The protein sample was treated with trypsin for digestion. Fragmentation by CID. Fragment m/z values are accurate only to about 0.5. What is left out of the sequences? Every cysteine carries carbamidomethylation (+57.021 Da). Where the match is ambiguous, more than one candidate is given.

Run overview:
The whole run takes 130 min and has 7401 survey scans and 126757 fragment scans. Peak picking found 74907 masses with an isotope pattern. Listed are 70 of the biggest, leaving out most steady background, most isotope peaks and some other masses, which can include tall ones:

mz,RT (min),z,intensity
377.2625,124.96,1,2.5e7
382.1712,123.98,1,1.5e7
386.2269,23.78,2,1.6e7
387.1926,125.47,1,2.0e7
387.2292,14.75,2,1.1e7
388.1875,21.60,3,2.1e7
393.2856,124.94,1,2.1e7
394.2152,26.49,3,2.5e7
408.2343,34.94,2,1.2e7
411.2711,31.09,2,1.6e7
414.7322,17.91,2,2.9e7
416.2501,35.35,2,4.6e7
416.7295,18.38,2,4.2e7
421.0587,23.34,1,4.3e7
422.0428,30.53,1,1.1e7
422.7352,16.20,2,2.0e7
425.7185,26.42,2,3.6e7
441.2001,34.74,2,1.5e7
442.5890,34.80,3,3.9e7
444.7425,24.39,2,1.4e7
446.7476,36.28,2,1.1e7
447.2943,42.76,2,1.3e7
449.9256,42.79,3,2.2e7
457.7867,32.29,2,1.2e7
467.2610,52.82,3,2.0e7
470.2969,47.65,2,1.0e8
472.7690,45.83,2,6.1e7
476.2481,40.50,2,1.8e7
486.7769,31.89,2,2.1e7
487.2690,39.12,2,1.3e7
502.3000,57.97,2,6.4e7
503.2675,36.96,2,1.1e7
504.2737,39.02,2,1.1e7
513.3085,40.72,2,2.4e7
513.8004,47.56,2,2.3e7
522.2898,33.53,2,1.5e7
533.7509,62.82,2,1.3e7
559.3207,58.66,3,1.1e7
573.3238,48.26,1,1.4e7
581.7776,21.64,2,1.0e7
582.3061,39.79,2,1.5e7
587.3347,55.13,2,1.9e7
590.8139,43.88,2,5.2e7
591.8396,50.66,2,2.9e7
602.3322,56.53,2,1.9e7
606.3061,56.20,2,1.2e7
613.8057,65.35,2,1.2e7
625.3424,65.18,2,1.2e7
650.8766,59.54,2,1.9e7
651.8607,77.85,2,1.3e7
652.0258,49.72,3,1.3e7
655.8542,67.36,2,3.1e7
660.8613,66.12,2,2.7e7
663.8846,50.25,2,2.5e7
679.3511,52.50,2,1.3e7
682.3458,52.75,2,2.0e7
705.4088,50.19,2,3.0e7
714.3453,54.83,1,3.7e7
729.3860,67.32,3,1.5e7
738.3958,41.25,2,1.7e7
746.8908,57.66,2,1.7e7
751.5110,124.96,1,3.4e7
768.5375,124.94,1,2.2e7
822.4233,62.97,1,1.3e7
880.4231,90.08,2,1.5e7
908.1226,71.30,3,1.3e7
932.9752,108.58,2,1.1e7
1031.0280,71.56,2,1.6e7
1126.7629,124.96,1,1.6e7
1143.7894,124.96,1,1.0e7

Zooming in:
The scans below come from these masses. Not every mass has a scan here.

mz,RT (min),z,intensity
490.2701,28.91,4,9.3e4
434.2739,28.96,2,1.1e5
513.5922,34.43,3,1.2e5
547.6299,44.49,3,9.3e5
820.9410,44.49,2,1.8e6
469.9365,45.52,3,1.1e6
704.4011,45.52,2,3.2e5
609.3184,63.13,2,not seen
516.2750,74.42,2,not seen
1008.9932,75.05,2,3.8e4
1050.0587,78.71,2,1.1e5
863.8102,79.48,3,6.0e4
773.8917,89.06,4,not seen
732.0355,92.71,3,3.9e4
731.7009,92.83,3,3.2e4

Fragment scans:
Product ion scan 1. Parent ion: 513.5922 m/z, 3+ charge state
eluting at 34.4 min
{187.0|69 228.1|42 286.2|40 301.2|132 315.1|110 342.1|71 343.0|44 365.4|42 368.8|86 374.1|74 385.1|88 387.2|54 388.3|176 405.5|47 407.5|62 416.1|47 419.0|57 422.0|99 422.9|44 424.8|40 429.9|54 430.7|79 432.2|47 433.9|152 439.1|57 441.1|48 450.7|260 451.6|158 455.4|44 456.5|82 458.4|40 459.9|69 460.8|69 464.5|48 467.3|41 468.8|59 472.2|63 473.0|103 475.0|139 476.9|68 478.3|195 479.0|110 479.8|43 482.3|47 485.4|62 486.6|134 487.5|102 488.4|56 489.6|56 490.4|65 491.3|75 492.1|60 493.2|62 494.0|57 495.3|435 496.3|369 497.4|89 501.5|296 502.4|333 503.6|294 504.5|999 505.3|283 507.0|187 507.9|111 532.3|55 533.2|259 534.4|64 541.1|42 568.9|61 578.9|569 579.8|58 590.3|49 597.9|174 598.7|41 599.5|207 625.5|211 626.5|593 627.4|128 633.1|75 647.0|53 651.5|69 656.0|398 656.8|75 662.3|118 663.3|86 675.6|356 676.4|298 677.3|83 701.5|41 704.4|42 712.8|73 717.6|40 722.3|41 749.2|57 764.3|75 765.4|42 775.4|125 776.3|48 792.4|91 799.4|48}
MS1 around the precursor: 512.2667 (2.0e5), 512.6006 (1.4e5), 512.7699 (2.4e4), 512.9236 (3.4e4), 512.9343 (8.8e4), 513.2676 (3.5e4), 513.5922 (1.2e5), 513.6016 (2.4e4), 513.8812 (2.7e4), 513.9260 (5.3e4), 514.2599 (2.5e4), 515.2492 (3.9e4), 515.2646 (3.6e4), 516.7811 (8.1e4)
Annotation:
mz,ion
533.2,y5
662.3,y6 +E
775.4,y7 +I
388.3,y7++
599.5,y11++
656.0,y12++ +L
342.1,b3 +NNL
764.3,b7
578.9,b11-H2O++
534.4,y5 13C
765.4,b7 13C
776.3,y7 13C
Ranked matches:
  NNLEHGVIEPAMSK (possible, 40%)

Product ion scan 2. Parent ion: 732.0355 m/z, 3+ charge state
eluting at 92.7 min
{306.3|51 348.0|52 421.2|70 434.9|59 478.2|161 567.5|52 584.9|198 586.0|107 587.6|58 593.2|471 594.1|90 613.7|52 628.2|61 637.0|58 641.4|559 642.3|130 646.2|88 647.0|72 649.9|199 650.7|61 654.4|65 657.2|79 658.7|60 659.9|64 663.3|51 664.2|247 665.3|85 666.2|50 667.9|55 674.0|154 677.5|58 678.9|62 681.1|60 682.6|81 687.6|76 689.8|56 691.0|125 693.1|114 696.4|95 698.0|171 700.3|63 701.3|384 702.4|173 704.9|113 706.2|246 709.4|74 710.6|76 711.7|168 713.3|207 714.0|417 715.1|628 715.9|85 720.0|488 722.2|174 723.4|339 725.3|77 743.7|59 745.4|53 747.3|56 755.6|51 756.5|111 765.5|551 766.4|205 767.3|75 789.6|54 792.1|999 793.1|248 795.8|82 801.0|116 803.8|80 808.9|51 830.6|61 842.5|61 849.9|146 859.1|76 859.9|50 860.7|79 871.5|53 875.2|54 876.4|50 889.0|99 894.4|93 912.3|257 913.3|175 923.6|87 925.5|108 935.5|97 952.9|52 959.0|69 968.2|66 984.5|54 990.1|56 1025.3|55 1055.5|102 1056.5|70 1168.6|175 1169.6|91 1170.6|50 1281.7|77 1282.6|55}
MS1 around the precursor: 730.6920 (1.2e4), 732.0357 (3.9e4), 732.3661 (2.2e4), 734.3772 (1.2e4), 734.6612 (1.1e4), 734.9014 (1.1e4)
Annotation:
mz,ion
421.2,y3 +DMR
478.2,y4 +G
593.2,y5 +D
664.2,y6 +A
912.3,y8 +FT
984.5,b9
1055.5,b10 +A
1168.6,b11 +I
584.9,b11++
1281.7,b12 +I
641.4,b12++
715.1,b13++ +F
765.5,b14++ +T
801.0,b15++ +A
747.3,y7-H2O
894.4,y8-H2O
756.5,b14-H2O++
792.1,b15-H2O++
935.5,b18-H2O++
594.1,y5 13C
665.3,y6 13C
913.3,y8 13C
1056.5,b10 13C
1169.6,b11 13C
1282.6,b12 13C
Ranked matches:
  VPYVPEGLEAIIFTADGDMR picked at isotope +1 (confident, 99%)

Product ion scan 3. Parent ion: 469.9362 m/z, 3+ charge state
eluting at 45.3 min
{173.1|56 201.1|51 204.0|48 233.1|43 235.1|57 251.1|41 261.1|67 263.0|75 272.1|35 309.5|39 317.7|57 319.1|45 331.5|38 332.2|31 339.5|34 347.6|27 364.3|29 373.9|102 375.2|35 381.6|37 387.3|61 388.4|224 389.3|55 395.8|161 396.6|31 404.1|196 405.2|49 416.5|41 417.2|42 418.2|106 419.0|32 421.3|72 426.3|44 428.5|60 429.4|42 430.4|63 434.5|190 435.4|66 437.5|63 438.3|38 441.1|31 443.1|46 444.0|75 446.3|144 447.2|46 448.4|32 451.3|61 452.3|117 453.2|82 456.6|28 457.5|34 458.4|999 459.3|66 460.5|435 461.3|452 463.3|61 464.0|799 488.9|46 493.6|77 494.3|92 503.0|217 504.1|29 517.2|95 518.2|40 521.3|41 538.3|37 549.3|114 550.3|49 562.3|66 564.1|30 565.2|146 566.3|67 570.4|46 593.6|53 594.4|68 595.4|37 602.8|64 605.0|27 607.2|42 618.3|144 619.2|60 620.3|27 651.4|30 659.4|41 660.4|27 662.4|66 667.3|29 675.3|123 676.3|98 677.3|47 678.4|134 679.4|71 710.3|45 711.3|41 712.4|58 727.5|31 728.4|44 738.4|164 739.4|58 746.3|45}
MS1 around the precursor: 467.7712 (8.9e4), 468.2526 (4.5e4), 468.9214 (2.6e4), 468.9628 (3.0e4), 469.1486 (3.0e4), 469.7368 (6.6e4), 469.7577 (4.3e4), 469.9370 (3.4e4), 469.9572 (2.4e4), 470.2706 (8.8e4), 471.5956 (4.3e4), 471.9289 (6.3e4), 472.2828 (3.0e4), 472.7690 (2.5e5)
Annotation:
mz,ion
204.0,y2 +GK
404.1,y4 +AE
517.2,y5 +I
618.3,y6 +T
746.3,y7 +Q
373.9,y7++
251.1,b2 +IH
549.3,b5 +NAI
662.4,b6 +L
395.8,b7++ +Q
446.3,b8++ +T
503.0,b9++ +I
418.2,b4-H2O
464.0,precursor-H2O+++
405.2,y4 13C
419.0,b4-H2O 13C
518.2,y5 13C
550.3,b5 13C
619.2,y6 13C
Ranked matches:
  IHNAILQTIAEGK (confident, 99%)

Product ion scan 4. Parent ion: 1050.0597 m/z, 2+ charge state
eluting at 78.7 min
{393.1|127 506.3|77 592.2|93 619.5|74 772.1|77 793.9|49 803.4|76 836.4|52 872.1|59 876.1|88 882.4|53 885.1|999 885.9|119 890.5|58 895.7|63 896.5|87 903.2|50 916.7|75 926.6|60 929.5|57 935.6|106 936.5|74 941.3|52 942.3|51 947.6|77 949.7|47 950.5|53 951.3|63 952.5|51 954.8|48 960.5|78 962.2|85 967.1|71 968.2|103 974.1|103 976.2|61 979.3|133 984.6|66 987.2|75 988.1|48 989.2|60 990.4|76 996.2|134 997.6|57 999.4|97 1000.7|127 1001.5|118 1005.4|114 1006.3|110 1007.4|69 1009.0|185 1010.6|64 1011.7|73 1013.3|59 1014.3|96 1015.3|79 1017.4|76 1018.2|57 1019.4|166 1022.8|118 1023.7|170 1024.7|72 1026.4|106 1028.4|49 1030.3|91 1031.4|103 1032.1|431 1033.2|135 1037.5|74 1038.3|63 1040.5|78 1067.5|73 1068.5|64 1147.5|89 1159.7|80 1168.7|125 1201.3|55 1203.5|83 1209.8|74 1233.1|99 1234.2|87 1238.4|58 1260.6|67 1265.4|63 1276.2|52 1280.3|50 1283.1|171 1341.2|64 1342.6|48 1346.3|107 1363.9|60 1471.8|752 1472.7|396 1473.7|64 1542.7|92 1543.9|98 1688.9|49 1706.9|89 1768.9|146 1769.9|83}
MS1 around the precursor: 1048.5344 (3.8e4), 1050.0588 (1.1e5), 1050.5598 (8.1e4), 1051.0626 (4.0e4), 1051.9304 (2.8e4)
Annotation:
mz,ion
393.1,y3 +FAR
506.3,y4 +I
803.4,y7 +ALL
890.5,y8 +S
1019.4,y9 +E
1147.5,y10 +Q
1260.6,y11 +L
1471.8,y13 +PN
1542.7,y14 +A
772.1,y14++
836.4,y15++ +E
1768.9,y16 +P
885.1,y16++
935.6,y17++ +T
979.3,y18++ +S
1706.9,b17
876.1,y16-H2O++
1688.9,b17-H2O
1472.7,y13 13C
1543.9,y14 13C
1769.9,y16 13C
Ranked matches:
  AASTPEAPNLQESALLIFAR (confident, 99%)

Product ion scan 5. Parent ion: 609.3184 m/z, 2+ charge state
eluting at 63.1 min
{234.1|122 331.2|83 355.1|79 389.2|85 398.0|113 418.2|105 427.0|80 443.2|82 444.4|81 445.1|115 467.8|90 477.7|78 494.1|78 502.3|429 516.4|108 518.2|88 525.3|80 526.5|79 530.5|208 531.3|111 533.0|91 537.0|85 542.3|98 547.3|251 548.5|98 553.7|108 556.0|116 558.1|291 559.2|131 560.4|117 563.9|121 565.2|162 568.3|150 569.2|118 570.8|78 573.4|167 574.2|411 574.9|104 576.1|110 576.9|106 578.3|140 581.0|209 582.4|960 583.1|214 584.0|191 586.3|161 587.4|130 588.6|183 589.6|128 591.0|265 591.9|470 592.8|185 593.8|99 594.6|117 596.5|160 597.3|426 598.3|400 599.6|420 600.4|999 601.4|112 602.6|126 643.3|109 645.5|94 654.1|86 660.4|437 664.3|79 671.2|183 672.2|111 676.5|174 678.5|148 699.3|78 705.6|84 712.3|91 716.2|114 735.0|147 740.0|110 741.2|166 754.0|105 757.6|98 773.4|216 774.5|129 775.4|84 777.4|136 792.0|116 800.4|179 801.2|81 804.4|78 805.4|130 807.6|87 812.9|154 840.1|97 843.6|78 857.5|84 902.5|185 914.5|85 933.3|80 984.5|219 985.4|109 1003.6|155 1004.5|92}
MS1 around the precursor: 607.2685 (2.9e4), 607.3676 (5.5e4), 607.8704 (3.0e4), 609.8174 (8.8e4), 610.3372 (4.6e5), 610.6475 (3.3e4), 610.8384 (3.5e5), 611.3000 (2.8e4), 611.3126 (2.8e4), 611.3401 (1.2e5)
Annotation:
mz,ion
234.1,y2 +SK
418.2,y4 +LA
547.3,y5 +E
660.4,y6 +I
773.4,y7 +I
902.5,y8 +E
445.1,b4
671.2,b6 +II
800.4,b7 +E
984.5,b9 +LA
427.0,b4-H2O
600.4,precursor-H2O++
774.5,y7 13C
801.2,b7 13C
985.4,b9 13C
Ranked matches:
  DAEEIIELASK (confident, 99%)

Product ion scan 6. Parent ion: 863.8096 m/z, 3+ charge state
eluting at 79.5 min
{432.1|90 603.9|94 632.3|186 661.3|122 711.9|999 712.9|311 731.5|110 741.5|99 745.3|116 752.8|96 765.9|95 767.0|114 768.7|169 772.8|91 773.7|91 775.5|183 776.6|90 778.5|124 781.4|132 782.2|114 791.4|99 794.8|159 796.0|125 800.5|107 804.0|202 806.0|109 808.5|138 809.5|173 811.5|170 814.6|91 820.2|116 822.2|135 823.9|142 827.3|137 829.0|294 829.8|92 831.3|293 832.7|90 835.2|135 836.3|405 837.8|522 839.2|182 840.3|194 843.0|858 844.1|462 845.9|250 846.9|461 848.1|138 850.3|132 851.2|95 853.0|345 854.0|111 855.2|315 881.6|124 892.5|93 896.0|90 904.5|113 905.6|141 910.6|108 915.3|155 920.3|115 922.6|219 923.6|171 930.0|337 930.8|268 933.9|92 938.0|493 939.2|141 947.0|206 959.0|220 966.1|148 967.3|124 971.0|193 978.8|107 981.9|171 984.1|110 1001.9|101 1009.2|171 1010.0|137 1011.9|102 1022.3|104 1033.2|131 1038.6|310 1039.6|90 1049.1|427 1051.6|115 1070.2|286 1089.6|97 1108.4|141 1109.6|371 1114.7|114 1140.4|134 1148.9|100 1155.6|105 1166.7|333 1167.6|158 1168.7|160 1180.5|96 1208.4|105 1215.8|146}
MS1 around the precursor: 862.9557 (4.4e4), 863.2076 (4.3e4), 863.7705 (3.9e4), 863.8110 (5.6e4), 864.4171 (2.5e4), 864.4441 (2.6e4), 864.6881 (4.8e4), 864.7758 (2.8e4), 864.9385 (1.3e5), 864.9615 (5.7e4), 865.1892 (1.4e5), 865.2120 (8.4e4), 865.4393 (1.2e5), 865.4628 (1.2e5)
Annotation:
mz,ion
432.1,y4
632.3,y6 +TV
731.5,y7 +V
711.9,y15++
1166.7,b13
773.7,b17++
837.8,b19++ +GA
930.0,b21++ +AL
1114.7,b25++
811.5,y17++ or a10
1038.6,b12 or y22++
1167.6,b13 13C
Ranked matches:
  AALASVLAAAQAQPQGPGAALVTVAEGR picked at isotope +1 (probable, 90%)

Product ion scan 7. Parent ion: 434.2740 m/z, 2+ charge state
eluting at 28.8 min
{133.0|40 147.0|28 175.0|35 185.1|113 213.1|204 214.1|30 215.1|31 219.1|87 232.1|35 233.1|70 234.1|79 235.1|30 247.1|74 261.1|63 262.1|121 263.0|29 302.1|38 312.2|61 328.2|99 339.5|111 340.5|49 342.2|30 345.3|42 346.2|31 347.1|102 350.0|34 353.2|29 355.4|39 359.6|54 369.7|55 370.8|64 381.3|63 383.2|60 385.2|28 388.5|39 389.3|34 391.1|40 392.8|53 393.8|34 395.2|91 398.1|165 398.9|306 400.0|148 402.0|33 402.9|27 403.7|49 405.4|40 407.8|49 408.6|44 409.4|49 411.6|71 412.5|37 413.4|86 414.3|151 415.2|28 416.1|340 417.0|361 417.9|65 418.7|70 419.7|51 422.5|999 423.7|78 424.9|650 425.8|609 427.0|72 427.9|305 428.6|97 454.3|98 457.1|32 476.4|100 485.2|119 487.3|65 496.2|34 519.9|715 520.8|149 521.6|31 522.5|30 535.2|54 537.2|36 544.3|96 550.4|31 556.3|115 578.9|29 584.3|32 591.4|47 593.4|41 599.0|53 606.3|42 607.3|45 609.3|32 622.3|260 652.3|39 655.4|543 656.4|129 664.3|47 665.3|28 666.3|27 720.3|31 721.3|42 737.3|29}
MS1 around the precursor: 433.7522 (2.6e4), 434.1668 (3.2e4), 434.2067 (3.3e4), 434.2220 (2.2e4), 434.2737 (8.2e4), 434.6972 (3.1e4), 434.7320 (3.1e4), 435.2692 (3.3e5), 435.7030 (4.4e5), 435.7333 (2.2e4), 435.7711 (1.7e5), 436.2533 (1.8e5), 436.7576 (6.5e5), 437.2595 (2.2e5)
Annotation:
mz,ion
175.0,y1 +R
414.3,y4 +PAA
485.2,y5 +A
556.3,y6 +A
655.4,y7 +V
328.2,y7++
213.1,b2 +IV
312.2,b3 +V
383.2,b4 +A
454.3,b5 +A
622.3,b7 +PA
185.1,a2
424.9,precursor-H2O++
415.2,y4 13C
656.4,y7 13C
Ranked matches:
  IVVAAPAAR (possible, 60%)

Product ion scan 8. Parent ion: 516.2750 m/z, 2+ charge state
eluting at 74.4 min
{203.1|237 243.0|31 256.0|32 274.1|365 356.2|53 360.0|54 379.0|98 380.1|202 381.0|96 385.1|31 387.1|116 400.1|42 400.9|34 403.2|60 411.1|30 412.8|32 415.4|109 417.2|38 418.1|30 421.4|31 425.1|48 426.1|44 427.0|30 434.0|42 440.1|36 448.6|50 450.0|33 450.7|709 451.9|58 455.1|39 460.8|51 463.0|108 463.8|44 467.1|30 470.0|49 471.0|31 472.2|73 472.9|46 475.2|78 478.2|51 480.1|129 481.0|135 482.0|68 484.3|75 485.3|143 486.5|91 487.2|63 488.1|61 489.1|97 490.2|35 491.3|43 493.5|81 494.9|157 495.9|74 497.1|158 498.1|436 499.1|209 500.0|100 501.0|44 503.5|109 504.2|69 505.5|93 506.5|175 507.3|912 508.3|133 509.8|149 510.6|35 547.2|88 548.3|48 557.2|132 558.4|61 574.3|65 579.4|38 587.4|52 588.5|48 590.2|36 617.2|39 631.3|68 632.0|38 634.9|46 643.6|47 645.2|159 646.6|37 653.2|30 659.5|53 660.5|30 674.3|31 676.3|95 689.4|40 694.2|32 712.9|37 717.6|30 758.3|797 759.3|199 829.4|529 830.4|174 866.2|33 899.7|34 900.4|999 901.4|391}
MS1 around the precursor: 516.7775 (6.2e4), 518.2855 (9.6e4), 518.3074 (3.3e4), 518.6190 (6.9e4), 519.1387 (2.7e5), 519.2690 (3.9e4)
Annotation:
mz,ion
203.1,y2 +AL
274.1,y3 +A
387.1,y4 +I
547.2,y5 +C
676.3,y6 +E
356.2,b3 +IEI
485.3,b4 +E
645.2,b5 +C
758.3,b6 +I
829.4,b7 +A
900.4,b8 +A
507.3,precursor-H2O++
759.3,b6 13C
830.4,b7 13C
901.4,b8 13C
Ranked matches:
  IEIECIAAL (probable, 90%)

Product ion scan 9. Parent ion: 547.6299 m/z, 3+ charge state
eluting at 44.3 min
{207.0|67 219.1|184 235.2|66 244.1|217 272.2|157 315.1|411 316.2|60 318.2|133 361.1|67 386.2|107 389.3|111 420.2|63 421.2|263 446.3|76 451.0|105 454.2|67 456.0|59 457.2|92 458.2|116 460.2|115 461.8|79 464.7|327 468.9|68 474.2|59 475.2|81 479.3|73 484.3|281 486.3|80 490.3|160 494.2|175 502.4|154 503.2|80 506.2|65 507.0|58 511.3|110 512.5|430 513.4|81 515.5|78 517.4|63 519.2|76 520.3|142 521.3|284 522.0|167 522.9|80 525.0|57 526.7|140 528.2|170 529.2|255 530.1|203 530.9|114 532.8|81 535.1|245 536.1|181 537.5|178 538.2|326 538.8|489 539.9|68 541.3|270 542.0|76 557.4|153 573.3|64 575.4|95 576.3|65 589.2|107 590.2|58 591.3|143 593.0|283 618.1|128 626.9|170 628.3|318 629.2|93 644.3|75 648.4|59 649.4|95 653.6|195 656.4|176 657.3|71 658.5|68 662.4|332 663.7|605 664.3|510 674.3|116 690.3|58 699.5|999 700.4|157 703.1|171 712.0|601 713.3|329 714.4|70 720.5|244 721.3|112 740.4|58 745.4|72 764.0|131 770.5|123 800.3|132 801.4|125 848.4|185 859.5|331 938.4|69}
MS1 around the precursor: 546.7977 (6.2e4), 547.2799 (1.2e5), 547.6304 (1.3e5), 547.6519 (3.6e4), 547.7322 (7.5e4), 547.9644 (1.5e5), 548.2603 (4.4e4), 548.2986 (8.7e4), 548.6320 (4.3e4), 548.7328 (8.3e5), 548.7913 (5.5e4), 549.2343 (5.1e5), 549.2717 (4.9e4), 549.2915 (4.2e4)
Annotation:
mz,ion
244.1,y2 +PK
315.1,y3 +A
386.2,y4 +A
457.2,y5 +A
528.2,y6 +A
656.4,y8 +GA
800.3,y10 +SG
591.3,y15++
626.9,y16++ +A
662.4,y17++ +A
712.0,y18++ +V
219.1,b2 +FA
318.2,b3 +V
389.3,b4 +A
460.2,b5 +A
770.5,b9
421.2,b10++ +A
464.7,b11++ +S
522.0,b13++ +GG
593.0,b15++ +AA
663.7,b17++ +AA
557.4,b14++ or b6
628.3,b7 or b16++
699.5,b18++ or b8
657.3,y8 13C
Ranked matches:
  FAVAAPAAAASGGAAAAAPK (confident, 99%)

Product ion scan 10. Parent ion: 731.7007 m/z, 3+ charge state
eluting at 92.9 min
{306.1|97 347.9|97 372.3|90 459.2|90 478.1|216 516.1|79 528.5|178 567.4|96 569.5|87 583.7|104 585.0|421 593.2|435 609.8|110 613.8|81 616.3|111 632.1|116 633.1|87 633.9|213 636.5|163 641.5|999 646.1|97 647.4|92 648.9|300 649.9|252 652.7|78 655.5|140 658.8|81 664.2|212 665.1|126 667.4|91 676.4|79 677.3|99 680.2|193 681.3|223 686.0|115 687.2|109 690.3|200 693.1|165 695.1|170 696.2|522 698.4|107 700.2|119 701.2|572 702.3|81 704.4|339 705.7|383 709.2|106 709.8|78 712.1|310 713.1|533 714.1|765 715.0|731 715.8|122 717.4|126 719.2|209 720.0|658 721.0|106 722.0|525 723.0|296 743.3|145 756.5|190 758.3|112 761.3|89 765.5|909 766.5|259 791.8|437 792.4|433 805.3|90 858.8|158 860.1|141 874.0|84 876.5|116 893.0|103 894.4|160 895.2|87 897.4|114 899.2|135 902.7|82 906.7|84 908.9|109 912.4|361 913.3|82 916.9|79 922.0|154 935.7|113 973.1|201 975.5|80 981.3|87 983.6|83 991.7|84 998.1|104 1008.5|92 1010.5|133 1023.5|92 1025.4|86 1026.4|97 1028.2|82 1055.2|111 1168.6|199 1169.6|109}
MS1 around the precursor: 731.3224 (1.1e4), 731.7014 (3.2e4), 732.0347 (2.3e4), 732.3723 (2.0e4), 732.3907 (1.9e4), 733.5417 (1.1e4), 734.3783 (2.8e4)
Annotation:
mz,ion
306.1,y2 +MR
478.1,y4 +GD
593.2,y5 +D
664.2,y6 +A
912.4,y8 +FT
1025.4,y9 +I
459.2,b4
528.5,b10++
1168.6,b11 +I
585.0,b11++
641.5,b12++ +I
894.4,y8-H2O
765.5,b14++ or y7
895.2,y8-H2O 13C
913.3,y8 13C
1169.6,b11 13C
Ranked matches:
  VPYVPEGLEAIIFTADGDMR (probable, 90%)

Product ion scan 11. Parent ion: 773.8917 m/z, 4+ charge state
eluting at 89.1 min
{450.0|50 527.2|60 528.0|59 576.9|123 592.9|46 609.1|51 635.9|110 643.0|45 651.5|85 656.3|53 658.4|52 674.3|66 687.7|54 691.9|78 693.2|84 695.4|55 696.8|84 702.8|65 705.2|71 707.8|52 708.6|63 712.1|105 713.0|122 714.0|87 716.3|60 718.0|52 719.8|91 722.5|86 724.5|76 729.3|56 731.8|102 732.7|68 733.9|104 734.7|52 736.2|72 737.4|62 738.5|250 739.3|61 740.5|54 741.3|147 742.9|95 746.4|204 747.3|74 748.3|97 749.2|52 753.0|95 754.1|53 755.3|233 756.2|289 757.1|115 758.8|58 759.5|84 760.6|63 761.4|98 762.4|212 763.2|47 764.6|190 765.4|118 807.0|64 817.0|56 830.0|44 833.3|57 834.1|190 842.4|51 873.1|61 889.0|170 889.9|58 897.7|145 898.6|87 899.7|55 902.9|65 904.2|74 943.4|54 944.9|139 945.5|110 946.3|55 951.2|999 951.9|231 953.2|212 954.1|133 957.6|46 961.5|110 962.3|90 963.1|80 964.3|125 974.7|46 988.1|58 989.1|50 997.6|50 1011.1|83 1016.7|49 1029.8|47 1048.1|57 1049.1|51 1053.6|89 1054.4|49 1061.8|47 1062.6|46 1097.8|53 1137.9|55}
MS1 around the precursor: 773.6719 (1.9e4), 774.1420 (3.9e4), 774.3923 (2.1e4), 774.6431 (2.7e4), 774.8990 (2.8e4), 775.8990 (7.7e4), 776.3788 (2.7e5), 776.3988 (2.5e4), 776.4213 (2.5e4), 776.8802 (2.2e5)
Annotation:
mz,ion
842.4,y7
713.0,y12++
897.7,y15++ +QIQ
961.5,y16++ +Q
1011.1,y17++ +V
951.2,y24+++
Ranked matches:
  LQWDEVQATVQQIQGIFHQCLAVHDK picked at isotope +1 (likely, 75%)

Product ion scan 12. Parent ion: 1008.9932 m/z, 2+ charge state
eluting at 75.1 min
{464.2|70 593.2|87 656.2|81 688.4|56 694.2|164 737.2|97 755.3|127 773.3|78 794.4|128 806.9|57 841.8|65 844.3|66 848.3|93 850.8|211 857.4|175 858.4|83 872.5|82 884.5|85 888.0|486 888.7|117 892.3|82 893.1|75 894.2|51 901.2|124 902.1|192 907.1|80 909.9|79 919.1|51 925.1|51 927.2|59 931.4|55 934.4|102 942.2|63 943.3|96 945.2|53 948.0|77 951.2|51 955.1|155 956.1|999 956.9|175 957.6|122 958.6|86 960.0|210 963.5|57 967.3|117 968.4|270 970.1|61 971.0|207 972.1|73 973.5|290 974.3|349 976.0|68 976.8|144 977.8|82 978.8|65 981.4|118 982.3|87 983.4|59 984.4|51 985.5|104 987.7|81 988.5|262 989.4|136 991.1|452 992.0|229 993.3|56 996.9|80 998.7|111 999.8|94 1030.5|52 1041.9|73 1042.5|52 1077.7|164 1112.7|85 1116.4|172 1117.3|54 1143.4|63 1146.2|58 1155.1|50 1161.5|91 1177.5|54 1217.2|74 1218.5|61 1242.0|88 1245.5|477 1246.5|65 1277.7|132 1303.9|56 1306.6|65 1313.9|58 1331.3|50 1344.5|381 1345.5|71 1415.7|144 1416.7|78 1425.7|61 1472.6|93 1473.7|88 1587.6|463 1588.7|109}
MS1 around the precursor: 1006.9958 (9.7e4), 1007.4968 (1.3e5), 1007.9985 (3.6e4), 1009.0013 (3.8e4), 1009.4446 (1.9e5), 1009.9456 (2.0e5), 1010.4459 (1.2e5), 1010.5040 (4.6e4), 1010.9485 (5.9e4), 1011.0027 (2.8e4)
Annotation: none
Ranked matches: none found

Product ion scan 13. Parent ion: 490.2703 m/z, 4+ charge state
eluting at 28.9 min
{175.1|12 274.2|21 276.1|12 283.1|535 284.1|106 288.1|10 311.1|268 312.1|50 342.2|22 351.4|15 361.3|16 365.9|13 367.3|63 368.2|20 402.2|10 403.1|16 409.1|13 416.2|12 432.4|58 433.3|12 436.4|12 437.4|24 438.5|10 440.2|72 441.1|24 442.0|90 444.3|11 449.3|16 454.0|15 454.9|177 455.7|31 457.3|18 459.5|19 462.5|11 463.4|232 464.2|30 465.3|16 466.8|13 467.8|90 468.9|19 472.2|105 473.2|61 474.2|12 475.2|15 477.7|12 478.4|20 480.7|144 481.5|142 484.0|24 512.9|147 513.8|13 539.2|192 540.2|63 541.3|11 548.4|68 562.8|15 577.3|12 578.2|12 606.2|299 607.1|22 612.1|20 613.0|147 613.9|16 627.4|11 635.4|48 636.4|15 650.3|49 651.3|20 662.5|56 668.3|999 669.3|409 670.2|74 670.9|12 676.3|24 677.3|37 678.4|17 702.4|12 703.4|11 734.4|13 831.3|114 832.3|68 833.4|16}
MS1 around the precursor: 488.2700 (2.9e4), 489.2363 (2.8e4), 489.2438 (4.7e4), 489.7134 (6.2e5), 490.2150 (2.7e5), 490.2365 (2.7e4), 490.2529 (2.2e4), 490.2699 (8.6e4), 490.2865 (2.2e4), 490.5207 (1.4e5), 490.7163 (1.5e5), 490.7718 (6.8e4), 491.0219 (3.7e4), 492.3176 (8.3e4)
Annotation:
mz,ion
512.9,y9++
548.4,y10++ +A
613.0,y11++ +E
662.5,y12++ +V
442.0,y12+++
606.2,y17+++
635.4,b7
432.4,b9++ +VE
467.8,b10++ +A
539.2,y10-H2O++
636.4,b7 13C
Ranked matches:
  AAPKPAVVEAPEEEAPKPK (confident, 99%)

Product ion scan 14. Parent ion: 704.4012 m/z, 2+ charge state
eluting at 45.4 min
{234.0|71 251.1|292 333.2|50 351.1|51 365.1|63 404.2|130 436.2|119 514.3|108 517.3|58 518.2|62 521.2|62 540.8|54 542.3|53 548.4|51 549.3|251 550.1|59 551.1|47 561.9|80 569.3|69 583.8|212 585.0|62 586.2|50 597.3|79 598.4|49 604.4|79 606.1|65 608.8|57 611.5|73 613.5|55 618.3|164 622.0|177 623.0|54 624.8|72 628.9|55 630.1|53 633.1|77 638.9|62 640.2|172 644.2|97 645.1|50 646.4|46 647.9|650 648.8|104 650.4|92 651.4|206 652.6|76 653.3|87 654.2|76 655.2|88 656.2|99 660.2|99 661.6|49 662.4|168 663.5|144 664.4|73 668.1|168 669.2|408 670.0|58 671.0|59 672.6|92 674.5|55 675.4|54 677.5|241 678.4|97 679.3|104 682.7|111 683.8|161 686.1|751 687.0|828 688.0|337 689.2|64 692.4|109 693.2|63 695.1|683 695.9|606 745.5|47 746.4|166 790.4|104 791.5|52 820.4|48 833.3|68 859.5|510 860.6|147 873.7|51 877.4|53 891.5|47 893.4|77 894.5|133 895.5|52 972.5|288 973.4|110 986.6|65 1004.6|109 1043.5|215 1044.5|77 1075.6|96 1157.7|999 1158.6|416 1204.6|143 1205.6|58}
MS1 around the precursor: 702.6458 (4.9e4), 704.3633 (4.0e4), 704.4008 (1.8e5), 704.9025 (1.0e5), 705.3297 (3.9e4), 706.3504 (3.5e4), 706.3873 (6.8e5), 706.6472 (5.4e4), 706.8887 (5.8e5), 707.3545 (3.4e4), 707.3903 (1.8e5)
Same neutral mass as scan 3, at another charge and at about the same time. Recurring here: that scan's b2, b5, b6, y4, y5, y6 and y7.
Annotation:
mz,ion
333.2,y3 +EGK
404.2,y4 +A
517.3,y5 +I
618.3,y6 +T
746.4,y7 +Q
859.5,y8 +L
972.5,y9 +I
1043.5,y10 +A
1157.7,y11 +N
647.9,y12++ +H
251.1,b2 +IH
365.1,b3 +N
436.2,b4 +A
549.3,b5 +I
662.4,b6 +L
790.4,b7 +Q
891.5,b8 +T
1004.6,b9 +I
1075.6,b10 +A
1204.6,b11 +E
986.6,b9-H2O
695.1,precursor-H2O++
550.1,b5 13C
791.5,b7 13C
860.6,y8 13C
973.4,y9 13C
1044.5,y10 13C
1158.6,y11 13C
1205.6,b11 13C
Ranked matches:
  IHNAILQTIAEGK (confident, 99%)

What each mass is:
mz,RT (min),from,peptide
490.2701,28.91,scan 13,AAPKPAVVEAPEEEAPKPK
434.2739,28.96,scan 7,IVVAAPAAR (uncertain)
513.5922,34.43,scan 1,NNLEHGVIEPAMSK (only a guess)
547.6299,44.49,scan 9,FAVAAPAAAASGGAAAAAPK
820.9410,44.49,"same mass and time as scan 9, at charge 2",FAVAAPAAAASGGAAAAAPK
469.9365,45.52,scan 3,IHNAILQTIAEGK
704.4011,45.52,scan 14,IHNAILQTIAEGK
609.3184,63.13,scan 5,DAEEIIELASK
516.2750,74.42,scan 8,IEIECIAAL
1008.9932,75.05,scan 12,unknown
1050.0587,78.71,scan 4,AASTPEAPNLQESALLIFAR
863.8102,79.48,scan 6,AALASVLAAAQAQPQGPGAALVTVAEGR picked at isotope +1
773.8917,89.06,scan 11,LQWDEVQATVQQIQGIFHQCLAVHDK picked at isotope +1 (uncertain)
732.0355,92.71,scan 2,VPYVPEGLEAIIFTADGDMR picked at isotope +1
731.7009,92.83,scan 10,VPYVPEGLEAIIFTADGDMR